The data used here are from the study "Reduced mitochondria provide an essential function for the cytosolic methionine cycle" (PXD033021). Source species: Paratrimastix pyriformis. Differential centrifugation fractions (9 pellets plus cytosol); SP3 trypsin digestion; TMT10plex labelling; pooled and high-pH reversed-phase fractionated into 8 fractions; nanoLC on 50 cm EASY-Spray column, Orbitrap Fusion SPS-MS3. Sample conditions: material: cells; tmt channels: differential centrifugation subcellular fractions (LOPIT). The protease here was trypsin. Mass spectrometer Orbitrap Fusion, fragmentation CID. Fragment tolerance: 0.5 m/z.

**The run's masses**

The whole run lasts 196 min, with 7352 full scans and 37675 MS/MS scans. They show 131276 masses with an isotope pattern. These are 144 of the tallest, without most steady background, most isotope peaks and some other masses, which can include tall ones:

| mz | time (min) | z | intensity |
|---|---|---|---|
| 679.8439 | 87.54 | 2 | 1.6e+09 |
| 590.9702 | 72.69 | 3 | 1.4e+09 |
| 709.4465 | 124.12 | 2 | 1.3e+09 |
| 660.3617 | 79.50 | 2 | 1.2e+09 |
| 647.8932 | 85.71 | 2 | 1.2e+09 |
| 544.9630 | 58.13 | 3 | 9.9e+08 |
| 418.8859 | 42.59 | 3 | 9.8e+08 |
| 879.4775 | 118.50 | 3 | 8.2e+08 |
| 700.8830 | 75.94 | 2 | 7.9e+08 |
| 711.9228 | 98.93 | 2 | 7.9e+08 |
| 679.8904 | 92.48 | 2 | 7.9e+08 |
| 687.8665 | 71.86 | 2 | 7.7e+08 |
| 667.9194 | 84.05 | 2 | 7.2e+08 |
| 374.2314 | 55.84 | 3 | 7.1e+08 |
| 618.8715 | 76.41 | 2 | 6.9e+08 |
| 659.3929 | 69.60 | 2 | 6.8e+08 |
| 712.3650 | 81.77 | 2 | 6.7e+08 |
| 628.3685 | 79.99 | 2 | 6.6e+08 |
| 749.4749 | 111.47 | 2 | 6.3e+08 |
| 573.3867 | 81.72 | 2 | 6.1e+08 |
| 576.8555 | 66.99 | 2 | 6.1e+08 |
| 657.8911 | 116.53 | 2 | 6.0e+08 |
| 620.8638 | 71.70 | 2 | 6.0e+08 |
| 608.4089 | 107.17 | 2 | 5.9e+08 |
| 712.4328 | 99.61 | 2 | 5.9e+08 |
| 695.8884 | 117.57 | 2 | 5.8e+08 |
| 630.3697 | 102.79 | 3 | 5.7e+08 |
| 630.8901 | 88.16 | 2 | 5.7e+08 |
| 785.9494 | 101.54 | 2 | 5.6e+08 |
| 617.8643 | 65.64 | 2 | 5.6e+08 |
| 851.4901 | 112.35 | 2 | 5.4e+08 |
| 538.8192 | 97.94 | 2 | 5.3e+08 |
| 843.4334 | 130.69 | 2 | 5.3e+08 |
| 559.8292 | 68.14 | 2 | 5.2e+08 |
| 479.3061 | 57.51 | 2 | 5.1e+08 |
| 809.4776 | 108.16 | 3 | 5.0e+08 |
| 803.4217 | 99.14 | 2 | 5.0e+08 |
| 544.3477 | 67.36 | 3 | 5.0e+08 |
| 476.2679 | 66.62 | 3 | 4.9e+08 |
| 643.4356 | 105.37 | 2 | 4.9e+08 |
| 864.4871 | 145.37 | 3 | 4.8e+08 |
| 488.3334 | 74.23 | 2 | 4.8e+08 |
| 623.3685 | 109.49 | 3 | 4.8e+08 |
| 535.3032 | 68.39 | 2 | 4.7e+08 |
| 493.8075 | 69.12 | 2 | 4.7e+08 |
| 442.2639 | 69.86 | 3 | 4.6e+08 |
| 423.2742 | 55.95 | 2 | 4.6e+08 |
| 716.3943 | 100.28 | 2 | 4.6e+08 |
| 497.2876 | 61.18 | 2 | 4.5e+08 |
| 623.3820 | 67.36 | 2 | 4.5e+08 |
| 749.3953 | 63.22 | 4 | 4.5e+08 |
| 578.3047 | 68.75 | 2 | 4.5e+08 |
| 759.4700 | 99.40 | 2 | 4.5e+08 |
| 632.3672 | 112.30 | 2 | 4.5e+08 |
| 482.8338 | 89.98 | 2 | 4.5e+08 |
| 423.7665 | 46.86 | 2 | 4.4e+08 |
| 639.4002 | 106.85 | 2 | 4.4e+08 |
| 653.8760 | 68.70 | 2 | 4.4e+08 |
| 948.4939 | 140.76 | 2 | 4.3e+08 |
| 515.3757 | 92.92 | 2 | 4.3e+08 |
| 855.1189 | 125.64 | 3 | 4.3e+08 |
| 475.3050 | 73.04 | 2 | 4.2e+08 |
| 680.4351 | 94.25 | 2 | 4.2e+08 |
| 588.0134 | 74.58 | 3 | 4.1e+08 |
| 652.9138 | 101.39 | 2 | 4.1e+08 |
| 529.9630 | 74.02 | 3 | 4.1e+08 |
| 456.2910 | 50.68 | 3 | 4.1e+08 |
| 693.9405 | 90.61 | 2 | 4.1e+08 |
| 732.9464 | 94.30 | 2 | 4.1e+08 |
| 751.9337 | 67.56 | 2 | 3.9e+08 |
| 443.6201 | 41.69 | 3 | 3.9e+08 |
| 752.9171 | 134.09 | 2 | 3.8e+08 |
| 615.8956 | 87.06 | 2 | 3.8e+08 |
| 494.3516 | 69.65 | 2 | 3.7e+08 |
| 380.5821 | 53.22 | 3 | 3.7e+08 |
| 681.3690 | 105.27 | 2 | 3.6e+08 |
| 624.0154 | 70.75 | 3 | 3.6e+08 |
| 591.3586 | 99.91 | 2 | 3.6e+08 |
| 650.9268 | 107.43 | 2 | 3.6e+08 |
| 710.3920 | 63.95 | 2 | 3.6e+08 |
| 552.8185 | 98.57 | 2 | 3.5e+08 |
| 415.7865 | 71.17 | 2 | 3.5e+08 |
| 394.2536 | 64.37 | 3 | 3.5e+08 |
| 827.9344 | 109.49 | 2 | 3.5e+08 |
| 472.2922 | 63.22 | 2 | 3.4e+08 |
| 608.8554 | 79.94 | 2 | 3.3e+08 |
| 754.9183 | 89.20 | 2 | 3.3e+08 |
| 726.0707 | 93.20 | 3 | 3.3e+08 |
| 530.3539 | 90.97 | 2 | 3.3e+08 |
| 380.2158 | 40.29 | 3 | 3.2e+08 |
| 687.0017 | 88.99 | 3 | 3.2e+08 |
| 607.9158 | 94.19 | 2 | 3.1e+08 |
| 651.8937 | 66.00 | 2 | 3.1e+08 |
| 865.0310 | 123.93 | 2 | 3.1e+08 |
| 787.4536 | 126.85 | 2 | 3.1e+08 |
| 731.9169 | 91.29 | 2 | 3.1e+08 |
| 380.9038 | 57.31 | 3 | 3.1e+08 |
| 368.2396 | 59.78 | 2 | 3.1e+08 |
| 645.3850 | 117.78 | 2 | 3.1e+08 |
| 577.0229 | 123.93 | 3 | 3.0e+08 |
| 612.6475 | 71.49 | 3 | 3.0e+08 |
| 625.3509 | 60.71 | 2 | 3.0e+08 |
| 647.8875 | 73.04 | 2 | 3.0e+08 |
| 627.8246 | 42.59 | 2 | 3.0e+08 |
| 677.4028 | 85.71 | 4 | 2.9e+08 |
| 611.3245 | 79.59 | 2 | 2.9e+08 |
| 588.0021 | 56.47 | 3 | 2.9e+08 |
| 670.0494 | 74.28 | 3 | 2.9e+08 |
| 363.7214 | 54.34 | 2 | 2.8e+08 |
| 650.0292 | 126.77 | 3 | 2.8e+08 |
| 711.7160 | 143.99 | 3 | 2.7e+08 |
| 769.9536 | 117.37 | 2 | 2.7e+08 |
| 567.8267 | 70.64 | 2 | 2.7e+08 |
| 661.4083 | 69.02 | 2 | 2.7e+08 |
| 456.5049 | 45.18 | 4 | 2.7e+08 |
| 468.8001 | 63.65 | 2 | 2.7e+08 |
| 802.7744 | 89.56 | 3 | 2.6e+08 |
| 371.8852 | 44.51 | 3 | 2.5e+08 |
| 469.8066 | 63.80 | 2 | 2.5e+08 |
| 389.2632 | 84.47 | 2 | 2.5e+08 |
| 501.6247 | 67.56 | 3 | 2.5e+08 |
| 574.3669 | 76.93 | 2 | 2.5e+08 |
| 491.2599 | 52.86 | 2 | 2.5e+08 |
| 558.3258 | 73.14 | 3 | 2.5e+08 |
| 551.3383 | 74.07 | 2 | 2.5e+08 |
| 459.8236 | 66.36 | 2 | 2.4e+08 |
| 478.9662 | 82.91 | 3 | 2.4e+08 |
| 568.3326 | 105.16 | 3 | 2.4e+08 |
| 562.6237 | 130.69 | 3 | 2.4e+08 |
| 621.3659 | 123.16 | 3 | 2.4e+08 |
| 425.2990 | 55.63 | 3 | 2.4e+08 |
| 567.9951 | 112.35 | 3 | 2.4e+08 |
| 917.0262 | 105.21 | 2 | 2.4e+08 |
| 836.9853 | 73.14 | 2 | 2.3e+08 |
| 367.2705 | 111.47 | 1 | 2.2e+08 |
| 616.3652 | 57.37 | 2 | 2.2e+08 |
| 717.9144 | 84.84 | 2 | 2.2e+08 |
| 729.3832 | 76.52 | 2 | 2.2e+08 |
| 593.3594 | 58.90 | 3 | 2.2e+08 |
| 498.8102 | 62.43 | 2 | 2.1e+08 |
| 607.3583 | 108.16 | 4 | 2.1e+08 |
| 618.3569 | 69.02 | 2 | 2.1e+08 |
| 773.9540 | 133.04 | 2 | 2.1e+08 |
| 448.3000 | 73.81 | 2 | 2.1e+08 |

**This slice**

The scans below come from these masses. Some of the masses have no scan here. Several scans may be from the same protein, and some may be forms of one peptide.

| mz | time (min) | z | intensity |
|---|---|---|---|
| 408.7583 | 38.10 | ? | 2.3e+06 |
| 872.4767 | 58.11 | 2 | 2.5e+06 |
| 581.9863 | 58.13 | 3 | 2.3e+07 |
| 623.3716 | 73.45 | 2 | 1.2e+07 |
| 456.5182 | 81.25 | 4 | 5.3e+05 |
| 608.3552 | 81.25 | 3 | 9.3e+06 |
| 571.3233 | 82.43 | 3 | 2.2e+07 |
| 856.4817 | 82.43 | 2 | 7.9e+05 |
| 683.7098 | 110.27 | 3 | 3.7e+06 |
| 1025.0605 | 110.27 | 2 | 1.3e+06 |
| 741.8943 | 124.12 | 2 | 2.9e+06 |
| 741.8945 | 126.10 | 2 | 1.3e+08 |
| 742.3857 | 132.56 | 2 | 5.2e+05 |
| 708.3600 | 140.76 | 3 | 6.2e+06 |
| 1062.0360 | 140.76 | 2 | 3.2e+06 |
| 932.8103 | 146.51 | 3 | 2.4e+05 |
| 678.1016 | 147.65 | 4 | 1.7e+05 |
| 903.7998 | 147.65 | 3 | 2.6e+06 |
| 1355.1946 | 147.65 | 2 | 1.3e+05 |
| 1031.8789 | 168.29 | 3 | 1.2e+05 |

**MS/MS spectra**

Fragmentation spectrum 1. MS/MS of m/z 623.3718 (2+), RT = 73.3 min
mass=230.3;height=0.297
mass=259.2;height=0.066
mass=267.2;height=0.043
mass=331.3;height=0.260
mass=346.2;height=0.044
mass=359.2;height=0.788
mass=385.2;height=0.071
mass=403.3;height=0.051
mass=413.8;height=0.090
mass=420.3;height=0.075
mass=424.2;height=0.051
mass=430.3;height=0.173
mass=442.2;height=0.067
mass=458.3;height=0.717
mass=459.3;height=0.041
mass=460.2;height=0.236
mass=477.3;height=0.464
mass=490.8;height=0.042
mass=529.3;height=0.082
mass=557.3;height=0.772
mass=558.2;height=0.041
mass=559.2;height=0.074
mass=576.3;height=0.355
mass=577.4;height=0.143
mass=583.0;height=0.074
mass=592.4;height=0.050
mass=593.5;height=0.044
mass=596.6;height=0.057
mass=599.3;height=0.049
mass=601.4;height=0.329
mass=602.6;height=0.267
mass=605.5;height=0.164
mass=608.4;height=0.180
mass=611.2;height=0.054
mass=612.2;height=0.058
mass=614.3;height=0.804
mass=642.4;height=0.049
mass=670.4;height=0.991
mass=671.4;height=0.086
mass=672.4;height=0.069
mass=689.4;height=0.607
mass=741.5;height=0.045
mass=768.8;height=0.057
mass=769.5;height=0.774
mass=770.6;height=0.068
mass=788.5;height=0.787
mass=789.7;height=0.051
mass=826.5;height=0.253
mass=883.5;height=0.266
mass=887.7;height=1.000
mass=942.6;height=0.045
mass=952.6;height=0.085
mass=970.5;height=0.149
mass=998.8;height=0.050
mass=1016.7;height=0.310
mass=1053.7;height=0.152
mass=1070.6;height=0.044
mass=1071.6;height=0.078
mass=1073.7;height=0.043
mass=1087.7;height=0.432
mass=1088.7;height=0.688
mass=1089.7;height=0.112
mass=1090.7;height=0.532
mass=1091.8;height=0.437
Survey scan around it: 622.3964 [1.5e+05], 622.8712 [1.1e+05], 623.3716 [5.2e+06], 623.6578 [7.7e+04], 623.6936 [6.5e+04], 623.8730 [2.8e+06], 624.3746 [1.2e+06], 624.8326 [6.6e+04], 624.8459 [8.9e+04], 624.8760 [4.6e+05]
Peaks accounted for: y5-H2O 2+ = 230.3; y2-NH3 = 259.2; a1 = 331.3; y3-NH3 = 346.2; b1 = 359.2; y4-NH3 = 403.3; y4 = 420.3; a2 = 430.3; b2 = 458.3; y5-NH3 = 460.2; y5 = 477.3; a3 = 529.3; b3 = 557.3; y6-NH3 = 559.2; y6 = 576.3; y6 13C = 577.4; p-H2O 2+ = 614.3; a4 = 642.4; b4 = 670.4; y7 = 689.4; a5 = 741.5; b5 = 769.5; y8 = 788.5; b6 = 826.5; b7 = 883.5; y9 = 887.7; a8 = 942.6; b8-H2O = 952.6; b8 = 970.5; b9-H2O = 1053.7; b9 = 1071.6
Best hit: (tmt)-EVVLVGGSTR
Match confidence: 0.99
Protein: Luminal-binding protein 4 (PAPYR_3039, A0ABQ8UTB7)

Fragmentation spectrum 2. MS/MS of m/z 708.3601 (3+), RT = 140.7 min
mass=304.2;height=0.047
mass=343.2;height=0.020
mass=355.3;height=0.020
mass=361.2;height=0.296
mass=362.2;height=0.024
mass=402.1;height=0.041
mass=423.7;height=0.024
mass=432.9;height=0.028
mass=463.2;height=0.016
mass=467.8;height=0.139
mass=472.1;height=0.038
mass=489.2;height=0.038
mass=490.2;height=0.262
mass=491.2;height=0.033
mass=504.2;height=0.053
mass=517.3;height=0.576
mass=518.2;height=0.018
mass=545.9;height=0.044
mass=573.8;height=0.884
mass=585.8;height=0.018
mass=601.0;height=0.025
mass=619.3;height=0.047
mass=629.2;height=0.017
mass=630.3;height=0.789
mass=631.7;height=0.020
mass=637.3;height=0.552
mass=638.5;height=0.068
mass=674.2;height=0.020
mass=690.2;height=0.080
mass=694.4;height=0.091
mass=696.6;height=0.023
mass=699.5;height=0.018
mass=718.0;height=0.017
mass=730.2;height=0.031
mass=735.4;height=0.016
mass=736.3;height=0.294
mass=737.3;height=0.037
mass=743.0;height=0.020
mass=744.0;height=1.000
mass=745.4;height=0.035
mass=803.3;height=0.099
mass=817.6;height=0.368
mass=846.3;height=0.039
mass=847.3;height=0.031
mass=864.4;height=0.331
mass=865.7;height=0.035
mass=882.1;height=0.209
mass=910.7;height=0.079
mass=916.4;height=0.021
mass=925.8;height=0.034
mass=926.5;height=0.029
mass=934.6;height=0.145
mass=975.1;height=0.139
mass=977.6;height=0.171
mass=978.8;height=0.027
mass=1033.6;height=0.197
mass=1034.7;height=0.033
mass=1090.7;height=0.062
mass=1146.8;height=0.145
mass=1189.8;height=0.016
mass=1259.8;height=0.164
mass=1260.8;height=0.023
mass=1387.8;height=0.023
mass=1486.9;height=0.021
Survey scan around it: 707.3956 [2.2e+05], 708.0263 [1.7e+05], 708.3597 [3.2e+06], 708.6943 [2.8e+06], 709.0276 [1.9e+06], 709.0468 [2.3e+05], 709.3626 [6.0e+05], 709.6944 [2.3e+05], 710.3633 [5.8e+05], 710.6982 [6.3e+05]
Peaks accounted for: y2 = 304.2; y3 = 361.2; y3 13C = 362.2; y7 2+ = 432.9; b6 2+ = 467.8; y8 2+ = 489.2; y4 = 490.2; y4 13C = 491.2; b7 2+ = 517.3; y9 2+ = 545.9; b8 2+ = 573.8; y5-H2O = 619.3; b9 2+ = 630.3; y5 = 637.3; b10 2+ = 694.4; y6 = 736.3; y6 13C = 737.3; b11 2+ = 744.0; b5 = 803.3; b12 2+ = 817.6; y7 = 864.4; b13 2+ = 882.1; b14 2+ = 910.7; b6-H2O = 916.4; b6 = 934.6; b15 2+ = 975.1; y8 = 977.6; y8 13C = 978.8; b7 = 1033.6; b7 13C = 1034.7; y9 = 1090.7; b8 = 1146.8; y10 = 1189.8; b9 = 1259.8; b9 13C = 1260.8; b10 = 1387.8; b11 = 1486.9
Best hit: (tmt)-SDNQEMVLIQVFEGER
Match confidence: 0.99
Protein: Luminal-binding protein 4 (PAPYR_3039, A0ABQ8UTB7)

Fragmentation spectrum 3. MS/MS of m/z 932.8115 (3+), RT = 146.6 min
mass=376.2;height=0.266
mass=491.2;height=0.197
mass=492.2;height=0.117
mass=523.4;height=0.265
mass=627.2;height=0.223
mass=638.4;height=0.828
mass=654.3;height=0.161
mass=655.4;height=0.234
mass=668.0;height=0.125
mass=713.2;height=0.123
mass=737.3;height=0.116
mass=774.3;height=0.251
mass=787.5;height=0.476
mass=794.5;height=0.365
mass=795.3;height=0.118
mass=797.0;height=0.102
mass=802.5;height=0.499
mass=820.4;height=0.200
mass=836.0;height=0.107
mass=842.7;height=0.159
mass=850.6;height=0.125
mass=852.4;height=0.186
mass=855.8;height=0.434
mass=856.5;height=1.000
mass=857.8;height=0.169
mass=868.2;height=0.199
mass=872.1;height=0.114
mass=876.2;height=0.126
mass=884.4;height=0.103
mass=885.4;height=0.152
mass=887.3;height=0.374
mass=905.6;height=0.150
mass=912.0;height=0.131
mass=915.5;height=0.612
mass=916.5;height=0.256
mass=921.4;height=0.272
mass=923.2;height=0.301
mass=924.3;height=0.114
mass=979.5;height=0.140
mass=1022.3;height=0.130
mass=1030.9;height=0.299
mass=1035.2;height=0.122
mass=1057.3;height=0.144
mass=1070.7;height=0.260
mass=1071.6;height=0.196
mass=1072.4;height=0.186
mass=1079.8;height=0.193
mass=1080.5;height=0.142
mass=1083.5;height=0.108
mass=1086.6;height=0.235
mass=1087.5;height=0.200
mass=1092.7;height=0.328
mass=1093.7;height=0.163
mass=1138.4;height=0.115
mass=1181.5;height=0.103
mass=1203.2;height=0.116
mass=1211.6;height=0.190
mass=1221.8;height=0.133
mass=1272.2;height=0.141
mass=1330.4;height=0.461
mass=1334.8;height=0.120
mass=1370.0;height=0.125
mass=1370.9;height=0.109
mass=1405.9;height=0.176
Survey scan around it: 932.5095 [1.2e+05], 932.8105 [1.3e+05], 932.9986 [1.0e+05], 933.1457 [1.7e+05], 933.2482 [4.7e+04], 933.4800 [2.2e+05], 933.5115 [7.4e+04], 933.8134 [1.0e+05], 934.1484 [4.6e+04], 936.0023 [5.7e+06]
Peaks accounted for: y1 or a2 = 376.2; y2 = 523.4; y3 = 638.4; b10 2+ = 668.0; y5 = 794.5; y5 13C = 795.3; b13 2+ = 855.8; y6-H2O = 905.6; b7 = 979.5; b16 2+ = 1030.9; b17 2+ = 1080.5; y7 = 1086.6; y7 13C = 1087.5; b8 = 1092.7; b8 13C = 1093.7; b9 = 1221.8; b10 = 1334.8
Best hit: (tmt)-SSAFQTQIELDNFYEGVDFK(tmt)
Match confidence: 0.99
Protein: Luminal-binding protein 4 (PAPYR_3039, A0ABQ8UTB7)

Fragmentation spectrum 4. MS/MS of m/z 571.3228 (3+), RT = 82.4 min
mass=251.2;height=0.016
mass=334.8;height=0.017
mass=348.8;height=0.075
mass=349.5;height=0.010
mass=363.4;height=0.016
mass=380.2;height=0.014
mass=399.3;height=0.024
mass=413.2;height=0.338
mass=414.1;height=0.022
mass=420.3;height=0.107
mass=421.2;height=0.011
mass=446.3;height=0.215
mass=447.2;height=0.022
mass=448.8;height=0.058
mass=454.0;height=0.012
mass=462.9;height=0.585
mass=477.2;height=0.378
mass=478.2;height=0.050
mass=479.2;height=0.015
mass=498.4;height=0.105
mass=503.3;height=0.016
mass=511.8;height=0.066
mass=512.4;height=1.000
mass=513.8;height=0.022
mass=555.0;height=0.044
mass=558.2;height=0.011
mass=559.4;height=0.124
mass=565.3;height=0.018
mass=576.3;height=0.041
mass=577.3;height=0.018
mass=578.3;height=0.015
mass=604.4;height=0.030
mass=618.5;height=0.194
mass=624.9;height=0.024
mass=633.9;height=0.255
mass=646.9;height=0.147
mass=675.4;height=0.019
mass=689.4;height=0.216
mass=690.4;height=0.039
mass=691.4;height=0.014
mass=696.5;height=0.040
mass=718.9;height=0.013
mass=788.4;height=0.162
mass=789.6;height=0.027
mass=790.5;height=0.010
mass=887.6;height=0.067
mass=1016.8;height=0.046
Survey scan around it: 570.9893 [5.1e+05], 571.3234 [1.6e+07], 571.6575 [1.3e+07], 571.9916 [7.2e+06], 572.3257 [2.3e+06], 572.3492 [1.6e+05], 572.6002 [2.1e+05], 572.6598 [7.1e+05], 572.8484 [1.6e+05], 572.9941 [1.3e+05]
Against scan 1, the neutral mass is about 466.22 Da heavier. Shared peaks include scan 1's y4, y5, y6, y7, y8 and y9.
Peaks accounted for: b4 2+ = 348.8; b5 2+ = 413.2; y4 = 420.3; y4 13C = 421.2; b2 = 446.3; b2 13C = 447.2; b6 2+ = 462.9; y5 = 477.2; y5 13C = 478.2; b7 2+ = 512.4; b3 = 559.4; y6 = 576.3; y6 13C = 577.3; b9 2+ = 618.5; y12-H2O 2+ = 624.9; y12 2+ = 633.9; b10 2+ = 646.9; y7 = 689.4; y7 13C = 690.4; b4 = 696.5; y8 = 788.4; y8 13C = 789.6; y9 = 887.6; y10 = 1016.8
Best hit: (tmt)-TDLHEVVLVGGSTR
Match confidence: 0.99
Protein: Luminal-binding protein 4 (PAPYR_3039, A0ABQ8UTB7)

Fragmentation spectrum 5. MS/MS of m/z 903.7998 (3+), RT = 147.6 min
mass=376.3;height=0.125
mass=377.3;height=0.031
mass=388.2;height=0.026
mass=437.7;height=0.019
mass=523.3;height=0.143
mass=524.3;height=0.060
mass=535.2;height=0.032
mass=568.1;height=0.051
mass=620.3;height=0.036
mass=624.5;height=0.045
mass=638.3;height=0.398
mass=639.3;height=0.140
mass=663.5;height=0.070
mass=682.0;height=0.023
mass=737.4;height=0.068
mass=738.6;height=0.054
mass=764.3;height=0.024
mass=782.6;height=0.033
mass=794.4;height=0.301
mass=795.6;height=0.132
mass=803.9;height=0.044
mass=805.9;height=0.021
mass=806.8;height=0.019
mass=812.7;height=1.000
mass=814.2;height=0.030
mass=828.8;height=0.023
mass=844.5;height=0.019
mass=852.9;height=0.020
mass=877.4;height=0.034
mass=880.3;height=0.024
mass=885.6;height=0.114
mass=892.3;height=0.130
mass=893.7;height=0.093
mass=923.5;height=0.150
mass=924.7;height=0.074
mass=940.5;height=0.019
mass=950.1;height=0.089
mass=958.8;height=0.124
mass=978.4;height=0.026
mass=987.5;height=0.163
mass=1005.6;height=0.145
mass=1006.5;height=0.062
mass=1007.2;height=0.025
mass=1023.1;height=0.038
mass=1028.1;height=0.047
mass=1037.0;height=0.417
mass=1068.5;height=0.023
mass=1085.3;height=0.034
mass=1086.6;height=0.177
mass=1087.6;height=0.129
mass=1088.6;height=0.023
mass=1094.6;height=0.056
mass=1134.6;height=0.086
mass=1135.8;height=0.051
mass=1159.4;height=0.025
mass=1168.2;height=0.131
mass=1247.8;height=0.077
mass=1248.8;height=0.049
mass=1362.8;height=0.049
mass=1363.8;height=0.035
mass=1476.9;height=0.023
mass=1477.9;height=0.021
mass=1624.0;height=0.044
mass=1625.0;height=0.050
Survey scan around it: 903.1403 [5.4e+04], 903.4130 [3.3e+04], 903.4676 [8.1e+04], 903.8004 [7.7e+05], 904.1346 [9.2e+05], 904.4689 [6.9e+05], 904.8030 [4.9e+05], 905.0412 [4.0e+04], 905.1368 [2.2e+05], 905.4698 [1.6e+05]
Against scan 3, this peptide measures about 87.04 Da lighter. Recurring here: scan 3's y2, y3, y5 and y7. Shifted by that mass, divided by the ion's charge: scan 3's b7 to 892.3 (b6 here), b8 to 1005.6 (b7 here), b9 to 1134.6 (b8 here), b10 to 1247.8 (b9 here), b10 2+ to 624.5 (b9 2+ here).
Peaks accounted for: y1 = 376.3; y1 13C = 377.3; b2 = 388.2; y2 = 523.3; y2 13C = 524.3; b3 = 535.2; y3-H2O = 620.3; b9 2+ = 624.5; y3 = 638.3; y3 13C = 639.3; b4 = 663.5; b10 2+ = 682.0; y4 = 737.4; b5 = 764.3; y5 = 794.4; y5 13C = 795.6; b12 2+ = 812.7; b6 = 892.3; b13 2+ = 893.7; y6 = 923.5; y6 13C = 924.7; b14 2+ = 958.8; b7 = 1005.6; b7 13C = 1006.5; y7-H2O = 1068.5; y7 = 1086.6; y7 13C = 1087.6; b8 = 1134.6; b8 13C = 1135.8; b9 = 1247.8; b9 13C = 1248.8; b10 = 1362.8; b10 13C = 1363.8
Best hit: (tmt)-SAFQTQIELDNFYEGVDFK(tmt)
Match confidence: 0.99
Protein: Luminal-binding protein 4 (PAPYR_3039, A0ABQ8UTB7)

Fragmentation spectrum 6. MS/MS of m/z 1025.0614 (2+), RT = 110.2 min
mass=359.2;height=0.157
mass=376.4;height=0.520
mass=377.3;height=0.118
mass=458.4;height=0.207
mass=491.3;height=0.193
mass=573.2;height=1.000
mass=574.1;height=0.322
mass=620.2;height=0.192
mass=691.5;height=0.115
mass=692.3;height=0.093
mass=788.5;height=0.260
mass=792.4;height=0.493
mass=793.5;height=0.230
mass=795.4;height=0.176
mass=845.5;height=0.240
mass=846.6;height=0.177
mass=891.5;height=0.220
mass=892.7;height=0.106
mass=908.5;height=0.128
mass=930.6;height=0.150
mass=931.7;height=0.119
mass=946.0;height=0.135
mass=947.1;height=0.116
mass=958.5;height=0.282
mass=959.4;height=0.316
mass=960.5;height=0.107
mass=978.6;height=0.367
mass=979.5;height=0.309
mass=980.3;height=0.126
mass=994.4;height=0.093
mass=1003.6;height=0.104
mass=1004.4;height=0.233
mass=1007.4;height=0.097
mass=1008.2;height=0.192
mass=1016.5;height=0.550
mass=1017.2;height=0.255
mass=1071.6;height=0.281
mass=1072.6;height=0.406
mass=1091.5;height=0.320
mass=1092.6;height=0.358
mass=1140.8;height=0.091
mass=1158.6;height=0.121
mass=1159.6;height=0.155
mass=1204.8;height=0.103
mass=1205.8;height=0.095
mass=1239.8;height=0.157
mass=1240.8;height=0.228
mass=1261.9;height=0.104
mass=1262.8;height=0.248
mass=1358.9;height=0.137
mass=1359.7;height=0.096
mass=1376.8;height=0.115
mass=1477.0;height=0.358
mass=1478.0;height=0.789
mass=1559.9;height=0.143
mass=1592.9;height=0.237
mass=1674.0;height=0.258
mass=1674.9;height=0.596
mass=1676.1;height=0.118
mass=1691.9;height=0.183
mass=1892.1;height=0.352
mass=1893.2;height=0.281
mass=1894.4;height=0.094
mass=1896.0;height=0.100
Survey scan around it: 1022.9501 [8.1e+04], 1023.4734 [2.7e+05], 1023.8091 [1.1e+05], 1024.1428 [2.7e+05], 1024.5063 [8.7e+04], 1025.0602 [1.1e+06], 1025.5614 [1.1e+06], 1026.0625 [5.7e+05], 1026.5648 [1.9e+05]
Peaks accounted for: b1 = 359.2; y1 = 376.4; y1 13C = 377.3; b2 = 458.4; y2 = 491.3; b3 = 573.2; b3 13C = 574.1; y3 = 620.2; y4 = 691.5; b5 = 788.5; y5 = 792.4; y5 13C = 793.5; b6 = 845.5; y6 = 891.5; y6 13C = 892.7; a7 = 930.6; b7 = 958.5; y7 = 978.6; p-H2O 2+ = 1016.5; b8 = 1071.6; y8 = 1091.5; b9-H2O = 1140.8; b9 = 1158.6; y9 = 1204.8; y9 13C = 1205.8; b10-H2O = 1239.8; b10-NH3 = 1240.8; y10 = 1261.9; b11 = 1358.9; b11 13C = 1359.7; y12 = 1477.0; b14 or y14-NH3 = 1674.0
Best hit: (tmt)-EVDTNGILSVTAEDK(tmt)
Match confidence: 0.99
Protein: Luminal-binding protein 4 (PAPYR_3039, A0ABQ8UTB7)

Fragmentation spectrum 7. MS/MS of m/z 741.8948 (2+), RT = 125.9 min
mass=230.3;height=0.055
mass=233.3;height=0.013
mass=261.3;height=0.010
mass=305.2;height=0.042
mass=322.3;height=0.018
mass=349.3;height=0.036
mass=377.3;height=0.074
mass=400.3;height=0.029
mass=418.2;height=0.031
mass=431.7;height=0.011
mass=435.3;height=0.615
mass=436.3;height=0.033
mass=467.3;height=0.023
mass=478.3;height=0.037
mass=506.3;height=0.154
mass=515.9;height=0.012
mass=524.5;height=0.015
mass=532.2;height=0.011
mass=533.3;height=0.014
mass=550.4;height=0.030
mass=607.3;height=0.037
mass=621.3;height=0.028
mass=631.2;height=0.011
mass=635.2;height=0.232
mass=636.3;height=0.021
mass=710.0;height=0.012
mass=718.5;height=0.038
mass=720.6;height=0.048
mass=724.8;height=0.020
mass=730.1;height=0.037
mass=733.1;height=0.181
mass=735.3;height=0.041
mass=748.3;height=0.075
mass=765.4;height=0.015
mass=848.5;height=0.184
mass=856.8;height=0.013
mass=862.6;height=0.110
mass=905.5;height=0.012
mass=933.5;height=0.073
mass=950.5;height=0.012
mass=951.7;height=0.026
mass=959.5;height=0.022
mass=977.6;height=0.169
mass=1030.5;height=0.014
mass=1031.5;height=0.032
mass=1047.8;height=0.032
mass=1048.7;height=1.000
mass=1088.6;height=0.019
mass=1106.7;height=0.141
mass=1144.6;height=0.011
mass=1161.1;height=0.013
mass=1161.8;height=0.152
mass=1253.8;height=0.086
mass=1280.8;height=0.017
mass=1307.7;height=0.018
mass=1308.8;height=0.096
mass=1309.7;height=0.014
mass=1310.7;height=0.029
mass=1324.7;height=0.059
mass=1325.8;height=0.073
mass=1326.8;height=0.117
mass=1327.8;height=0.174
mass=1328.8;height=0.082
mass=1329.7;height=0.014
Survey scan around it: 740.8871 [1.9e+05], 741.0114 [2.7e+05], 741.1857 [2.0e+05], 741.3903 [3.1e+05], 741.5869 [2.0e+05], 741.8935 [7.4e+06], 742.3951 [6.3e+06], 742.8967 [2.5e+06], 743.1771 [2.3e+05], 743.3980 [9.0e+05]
Peaks accounted for: y2-NH3 = 305.2; a1 = 349.3; b1 = 377.3; y3-NH3 = 418.2; y3 = 435.3; y3 13C = 436.3; a2 = 478.3; b2 = 506.3; y4 = 550.4; a3 = 607.3; y5 = 621.3; b3 = 635.2; b3 13C = 636.3; y6-NH3 = 718.5; a4 = 720.6; p-H2O 2+ = 733.1; y6 = 735.3; b4 = 748.3; y7 = 848.5; b5 = 862.6; b6 = 933.5; y8-H2O = 959.5; y8 = 977.6; b7-NH3 = 1031.5; b7 = 1048.7; y9 = 1106.7; b8 = 1161.8; b9 = 1308.8; b9 13C = 1309.7
Best hit: (tmt)-FEEINADLFR
Match confidence: 0.50
Close rivals: (tmt)-FEELNADLFR (confidence 0.50)
These differ only by I and L, which have the same mass.
Protein: Luminal-binding protein 4 (PAPYR_3039, A0ABQ8UTB7)

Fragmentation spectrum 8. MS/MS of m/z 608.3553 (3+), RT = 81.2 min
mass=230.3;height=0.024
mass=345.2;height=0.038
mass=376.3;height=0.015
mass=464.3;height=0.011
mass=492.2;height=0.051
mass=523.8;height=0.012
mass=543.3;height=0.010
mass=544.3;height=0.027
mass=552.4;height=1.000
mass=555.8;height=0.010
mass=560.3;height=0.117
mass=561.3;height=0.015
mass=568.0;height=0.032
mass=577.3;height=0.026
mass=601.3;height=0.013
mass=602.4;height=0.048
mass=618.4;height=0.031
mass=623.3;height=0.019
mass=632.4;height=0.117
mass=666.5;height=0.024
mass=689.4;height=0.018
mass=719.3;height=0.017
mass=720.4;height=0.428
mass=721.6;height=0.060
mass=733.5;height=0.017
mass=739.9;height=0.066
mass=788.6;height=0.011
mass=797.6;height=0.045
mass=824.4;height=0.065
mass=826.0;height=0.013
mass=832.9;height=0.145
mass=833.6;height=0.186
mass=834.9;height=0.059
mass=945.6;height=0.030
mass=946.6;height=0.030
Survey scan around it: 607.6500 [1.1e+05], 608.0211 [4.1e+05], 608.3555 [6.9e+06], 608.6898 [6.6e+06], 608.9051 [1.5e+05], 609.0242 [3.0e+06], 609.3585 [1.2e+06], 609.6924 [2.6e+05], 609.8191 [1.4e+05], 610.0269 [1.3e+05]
Peaks accounted for: b1 = 345.2; y1 = 376.3; b2 = 492.2; y6 2+ = 552.4; y3 = 560.3; y3 13C = 561.3; b6 2+ = 568.0; a3 = 577.3; p-H2O 3+ = 602.4; b7 2+ = 632.4; y8 2+ = 666.5; y4 = 689.4; b4 = 720.4; y9 2+ = 739.9
Best hit: (tmt)-DFLN(deam)GK(tmt)EPSK(tmt)
Match confidence: 0.98
Protein: Luminal-binding protein 4 (PAPYR_3039, A0ABQ8UTB7)

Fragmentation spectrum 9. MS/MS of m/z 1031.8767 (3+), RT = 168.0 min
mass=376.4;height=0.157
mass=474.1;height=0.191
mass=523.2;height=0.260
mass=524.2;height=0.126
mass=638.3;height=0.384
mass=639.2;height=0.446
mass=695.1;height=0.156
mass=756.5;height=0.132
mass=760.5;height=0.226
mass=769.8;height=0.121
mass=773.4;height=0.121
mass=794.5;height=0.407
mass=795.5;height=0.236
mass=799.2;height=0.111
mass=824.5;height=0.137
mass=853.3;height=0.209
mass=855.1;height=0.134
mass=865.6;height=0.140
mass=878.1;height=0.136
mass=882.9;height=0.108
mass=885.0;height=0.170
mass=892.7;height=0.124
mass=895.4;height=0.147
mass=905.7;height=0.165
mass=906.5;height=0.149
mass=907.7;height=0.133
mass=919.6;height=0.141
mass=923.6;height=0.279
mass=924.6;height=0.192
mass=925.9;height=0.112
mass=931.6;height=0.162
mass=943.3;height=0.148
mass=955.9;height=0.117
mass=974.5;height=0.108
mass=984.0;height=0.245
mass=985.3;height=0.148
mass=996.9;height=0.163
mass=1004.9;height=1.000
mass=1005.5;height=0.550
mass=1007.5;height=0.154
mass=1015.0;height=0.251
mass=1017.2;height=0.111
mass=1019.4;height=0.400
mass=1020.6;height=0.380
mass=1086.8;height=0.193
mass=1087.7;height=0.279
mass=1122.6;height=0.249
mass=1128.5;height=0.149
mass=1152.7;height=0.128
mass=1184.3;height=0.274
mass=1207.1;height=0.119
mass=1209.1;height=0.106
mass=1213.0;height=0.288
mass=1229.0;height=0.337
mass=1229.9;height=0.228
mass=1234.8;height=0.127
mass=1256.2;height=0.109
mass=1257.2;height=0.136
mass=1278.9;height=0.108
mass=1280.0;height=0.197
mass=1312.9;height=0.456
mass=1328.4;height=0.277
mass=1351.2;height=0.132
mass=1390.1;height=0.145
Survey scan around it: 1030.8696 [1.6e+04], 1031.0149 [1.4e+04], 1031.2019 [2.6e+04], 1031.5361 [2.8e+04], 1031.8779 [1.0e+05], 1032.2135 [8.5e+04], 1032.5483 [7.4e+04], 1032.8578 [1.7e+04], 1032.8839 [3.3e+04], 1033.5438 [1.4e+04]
Against scan 3, this peptide measures about 297.20 Da heavier. Recurring here: that scan's y2, y3 and y5. Shifted by that mass, divided by the ion's charge: scan 3's b17 2+ to 1229.0 (b20 2+ here).
Peaks accounted for: y1 = 376.4; y2 = 523.2; y3 = 638.3; y5 = 794.5; y5 13C = 795.5; y12 2+ = 853.3; b7 = 919.6; y6 = 923.6; y6 13C = 924.6; b16 2+ = 1004.9; b20 2+ = 1229.0
Best hit: (tmt)-IALSSAFQTQIELDNFYEGVDFK(tmt)
Match confidence: 0.90
Protein: Luminal-binding protein 4 (PAPYR_3039, A0ABQ8UTB7)

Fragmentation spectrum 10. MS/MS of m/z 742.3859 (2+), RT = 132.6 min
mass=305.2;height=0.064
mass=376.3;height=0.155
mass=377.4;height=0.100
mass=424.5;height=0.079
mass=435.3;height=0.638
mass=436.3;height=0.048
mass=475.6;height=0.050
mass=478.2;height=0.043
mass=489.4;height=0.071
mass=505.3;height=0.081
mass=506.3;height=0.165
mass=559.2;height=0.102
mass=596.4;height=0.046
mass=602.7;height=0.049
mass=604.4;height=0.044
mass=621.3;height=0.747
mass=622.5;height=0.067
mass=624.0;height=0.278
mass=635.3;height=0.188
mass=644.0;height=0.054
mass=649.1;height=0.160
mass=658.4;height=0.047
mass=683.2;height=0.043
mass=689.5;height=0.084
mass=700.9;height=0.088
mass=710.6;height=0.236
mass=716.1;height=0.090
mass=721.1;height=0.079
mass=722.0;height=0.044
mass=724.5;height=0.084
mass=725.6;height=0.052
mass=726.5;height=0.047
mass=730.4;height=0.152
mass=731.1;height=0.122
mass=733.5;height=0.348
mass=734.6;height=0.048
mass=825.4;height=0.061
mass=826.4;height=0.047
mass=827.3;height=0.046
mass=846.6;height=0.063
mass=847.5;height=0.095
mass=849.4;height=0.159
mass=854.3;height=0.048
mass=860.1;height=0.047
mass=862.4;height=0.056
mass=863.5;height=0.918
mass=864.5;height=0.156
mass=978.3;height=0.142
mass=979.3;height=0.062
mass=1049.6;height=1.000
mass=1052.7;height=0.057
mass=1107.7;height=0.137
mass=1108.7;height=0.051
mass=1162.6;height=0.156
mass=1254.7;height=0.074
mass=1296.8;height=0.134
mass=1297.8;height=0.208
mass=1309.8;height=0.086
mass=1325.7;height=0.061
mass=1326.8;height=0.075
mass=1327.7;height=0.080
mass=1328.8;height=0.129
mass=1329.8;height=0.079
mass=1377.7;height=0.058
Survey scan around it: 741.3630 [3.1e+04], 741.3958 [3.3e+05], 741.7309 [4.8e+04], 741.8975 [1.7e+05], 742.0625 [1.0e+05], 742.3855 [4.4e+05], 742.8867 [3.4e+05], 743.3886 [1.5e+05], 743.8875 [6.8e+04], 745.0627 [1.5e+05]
Peaks accounted for: y2-NH3 = 305.2; y3 = 435.3; y3 13C = 436.3; a2 = 478.2; b2 = 506.3; y5-NH3 = 604.4; y5 = 621.3; b3 = 635.3; b4-H2O = 730.4; p-H2O 2+ = 733.5; b5-NH3 = 846.6; y7 = 849.4; b5 = 863.5; b5 13C = 864.5; y8 = 978.3; y8 13C = 979.3; b7 = 1049.6; y9 = 1107.7; y9 13C = 1108.7; b8 = 1162.6; b9 = 1309.8
Best hit: (tmt)-FEEIN(deam)ADLFR
Match confidence: 0.50
Close rivals: (tmt)-FEELN(deam)ADLFR (confidence 0.50)
These differ only by I and L, which have the same mass.
Protein: Luminal-binding protein 4 (PAPYR_3039, A0ABQ8UTB7)

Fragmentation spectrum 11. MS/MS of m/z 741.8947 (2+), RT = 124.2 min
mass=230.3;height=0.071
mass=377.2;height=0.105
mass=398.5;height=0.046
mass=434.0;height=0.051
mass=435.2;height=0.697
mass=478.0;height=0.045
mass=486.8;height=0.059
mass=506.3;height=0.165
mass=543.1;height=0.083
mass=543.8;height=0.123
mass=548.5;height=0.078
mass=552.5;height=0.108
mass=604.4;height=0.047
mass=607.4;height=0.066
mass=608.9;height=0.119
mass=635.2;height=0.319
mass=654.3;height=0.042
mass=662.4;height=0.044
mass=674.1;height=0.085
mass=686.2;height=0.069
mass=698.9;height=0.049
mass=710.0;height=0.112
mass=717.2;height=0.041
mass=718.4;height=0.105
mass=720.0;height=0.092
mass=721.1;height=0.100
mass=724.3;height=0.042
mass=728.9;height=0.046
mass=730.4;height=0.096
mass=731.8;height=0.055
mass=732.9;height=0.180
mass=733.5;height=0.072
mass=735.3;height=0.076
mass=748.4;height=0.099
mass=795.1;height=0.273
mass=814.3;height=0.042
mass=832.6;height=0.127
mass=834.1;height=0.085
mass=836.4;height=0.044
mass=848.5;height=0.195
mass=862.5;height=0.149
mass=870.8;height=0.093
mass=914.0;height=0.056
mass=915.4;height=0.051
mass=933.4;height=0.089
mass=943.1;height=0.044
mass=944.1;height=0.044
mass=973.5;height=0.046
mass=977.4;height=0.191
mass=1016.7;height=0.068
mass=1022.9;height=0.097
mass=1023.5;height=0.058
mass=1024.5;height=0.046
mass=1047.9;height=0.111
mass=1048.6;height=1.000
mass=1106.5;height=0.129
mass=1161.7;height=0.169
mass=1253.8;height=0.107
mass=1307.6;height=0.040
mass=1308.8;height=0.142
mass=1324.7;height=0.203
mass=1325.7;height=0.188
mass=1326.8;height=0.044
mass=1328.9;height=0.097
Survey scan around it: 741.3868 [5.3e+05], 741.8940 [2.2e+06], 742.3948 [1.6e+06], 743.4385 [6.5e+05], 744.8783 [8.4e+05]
Peaks accounted for: b1 = 377.2; y3 = 435.2; b2 = 506.3; y5-NH3 = 604.4; a3 = 607.4; b3 = 635.2; y6-NH3 = 718.4; b4-H2O = 730.4; p-H2O 2+ = 732.9; y6 = 735.3; b4 = 748.4; y7 = 848.5; b5 = 862.5; b6-H2O = 915.4; b6 = 933.4; y8 = 977.4; b7 = 1048.6; y9 = 1106.5; b8 = 1161.7; b9 = 1308.8
Best hit: (tmt)-FEEINADLFR
Match confidence: 0.50
Close rivals: (tmt)-FEELNADLFR (confidence 0.50)
These differ only by I and L, which have the same mass.
Protein: Luminal-binding protein 4 (PAPYR_3039, A0ABQ8UTB7)

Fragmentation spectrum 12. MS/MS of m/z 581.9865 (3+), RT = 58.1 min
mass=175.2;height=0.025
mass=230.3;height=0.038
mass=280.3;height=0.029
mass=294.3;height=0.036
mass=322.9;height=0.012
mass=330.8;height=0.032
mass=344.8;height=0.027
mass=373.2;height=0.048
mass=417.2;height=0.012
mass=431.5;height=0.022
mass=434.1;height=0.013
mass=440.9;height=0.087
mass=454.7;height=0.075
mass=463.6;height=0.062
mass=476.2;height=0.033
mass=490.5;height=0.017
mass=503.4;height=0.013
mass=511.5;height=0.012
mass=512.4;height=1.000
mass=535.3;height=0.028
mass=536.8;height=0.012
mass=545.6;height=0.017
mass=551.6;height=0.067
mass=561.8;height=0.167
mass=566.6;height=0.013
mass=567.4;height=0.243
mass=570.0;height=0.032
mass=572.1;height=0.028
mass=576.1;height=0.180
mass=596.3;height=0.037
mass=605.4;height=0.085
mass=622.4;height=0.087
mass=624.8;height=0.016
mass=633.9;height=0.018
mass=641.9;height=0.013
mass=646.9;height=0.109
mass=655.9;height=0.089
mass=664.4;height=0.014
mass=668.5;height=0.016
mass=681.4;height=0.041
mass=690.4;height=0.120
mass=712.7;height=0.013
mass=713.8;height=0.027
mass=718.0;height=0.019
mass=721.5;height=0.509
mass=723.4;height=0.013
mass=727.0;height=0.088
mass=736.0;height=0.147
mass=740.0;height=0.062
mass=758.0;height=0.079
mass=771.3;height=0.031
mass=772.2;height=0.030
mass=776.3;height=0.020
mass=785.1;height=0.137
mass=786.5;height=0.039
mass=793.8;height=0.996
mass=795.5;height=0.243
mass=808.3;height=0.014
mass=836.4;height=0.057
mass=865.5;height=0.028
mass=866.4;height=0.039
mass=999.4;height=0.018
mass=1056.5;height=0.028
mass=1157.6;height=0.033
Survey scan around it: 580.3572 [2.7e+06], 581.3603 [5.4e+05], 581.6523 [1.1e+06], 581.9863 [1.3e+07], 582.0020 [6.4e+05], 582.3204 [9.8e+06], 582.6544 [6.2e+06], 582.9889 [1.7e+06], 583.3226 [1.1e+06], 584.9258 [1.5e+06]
Peaks accounted for: y1 = 175.2; b1 2+ = 294.3; b2 2+ = 344.8; b3 2+ = 373.2; b5 2+ = 512.4; y4 = 535.3; b6 2+ = 561.8; p-H2O 3+ = 576.1; b7 2+ = 605.4; y5 = 622.4; b8-H2O 2+ = 646.9; b8 2+ = 655.9; y6 = 721.5; b9-H2O 2+ = 727.0; b9 2+ = 736.0; y7 = 836.4; y9 = 1056.5; y10 = 1157.6
Best hit: (tmt)-K(tmt)TGYDVSTC(cam)VR
Match confidence: 0.99
Protein: Luminal-binding protein 4 (PAPYR_3039, A0ABQ8UTB7)

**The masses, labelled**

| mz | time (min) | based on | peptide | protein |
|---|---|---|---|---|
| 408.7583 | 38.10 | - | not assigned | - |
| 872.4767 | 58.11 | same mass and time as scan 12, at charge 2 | (tmt)-K(tmt)TGYDVSTC(cam)VR | Luminal-binding protein 4 (A0ABQ8UTB7) |
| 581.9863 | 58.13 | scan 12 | (tmt)-K(tmt)TGYDVSTC(cam)VR | Luminal-binding protein 4 (A0ABQ8UTB7) |
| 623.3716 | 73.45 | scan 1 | (tmt)-EVVLVGGSTR | Luminal-binding protein 4 (A0ABQ8UTB7) |
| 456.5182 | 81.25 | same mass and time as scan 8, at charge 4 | (tmt)-DFLN(deam)GK(tmt)EPSK(tmt) | Luminal-binding protein 4 (A0ABQ8UTB7) |
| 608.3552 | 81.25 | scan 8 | (tmt)-DFLN(deam)GK(tmt)EPSK(tmt) | Luminal-binding protein 4 (A0ABQ8UTB7) |
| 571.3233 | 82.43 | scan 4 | (tmt)-TDLHEVVLVGGSTR | Luminal-binding protein 4 (A0ABQ8UTB7) |
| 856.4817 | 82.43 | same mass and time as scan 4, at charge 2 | (tmt)-TDLHEVVLVGGSTR | Luminal-binding protein 4 (A0ABQ8UTB7) |
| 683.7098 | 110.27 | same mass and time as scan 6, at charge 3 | (tmt)-EVDTNGILSVTAEDK(tmt) | Luminal-binding protein 4 (A0ABQ8UTB7) |
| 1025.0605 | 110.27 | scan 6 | (tmt)-EVDTNGILSVTAEDK(tmt) | Luminal-binding protein 4 (A0ABQ8UTB7) |
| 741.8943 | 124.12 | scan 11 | (tmt)-FEEINADLFR (I or L uncertain) | Luminal-binding protein 4 (A0ABQ8UTB7) |
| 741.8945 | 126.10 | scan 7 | (tmt)-FEEINADLFR (I or L uncertain) | Luminal-binding protein 4 (A0ABQ8UTB7) |
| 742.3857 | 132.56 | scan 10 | (tmt)-FEEIN(deam)ADLFR (I or L uncertain) | Luminal-binding protein 4 (A0ABQ8UTB7) |
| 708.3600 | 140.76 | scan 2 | (tmt)-SDNQEMVLIQVFEGER | Luminal-binding protein 4 (A0ABQ8UTB7) |
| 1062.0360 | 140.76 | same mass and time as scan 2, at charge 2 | (tmt)-SDNQEMVLIQVFEGER | Luminal-binding protein 4 (A0ABQ8UTB7) |
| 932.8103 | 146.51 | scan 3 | (tmt)-SSAFQTQIELDNFYEGVDFK(tmt) | Luminal-binding protein 4 (A0ABQ8UTB7) |
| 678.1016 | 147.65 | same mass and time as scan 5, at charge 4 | (tmt)-SAFQTQIELDNFYEGVDFK(tmt) | Luminal-binding protein 4 (A0ABQ8UTB7) |
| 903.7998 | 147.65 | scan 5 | (tmt)-SAFQTQIELDNFYEGVDFK(tmt) | Luminal-binding protein 4 (A0ABQ8UTB7) |
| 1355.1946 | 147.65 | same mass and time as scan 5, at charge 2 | (tmt)-SAFQTQIELDNFYEGVDFK(tmt) | Luminal-binding protein 4 (A0ABQ8UTB7) |
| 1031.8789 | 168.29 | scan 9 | (tmt)-IALSSAFQTQIELDNFYEGVDFK(tmt) | Luminal-binding protein 4 (A0ABQ8UTB7) |

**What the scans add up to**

- Scans 1, 2, 3, 4, 5, 6, 7, 8, 9, 10, 11 and 12: 10 peptides of Luminal-binding protein 4 (PAPYR_3039, A0ABQ8UTB7). These scans cover residues 379-389, 403-425, 433-442, 460-473, 483-492, 561-576 and 608-622 of its 764 residues.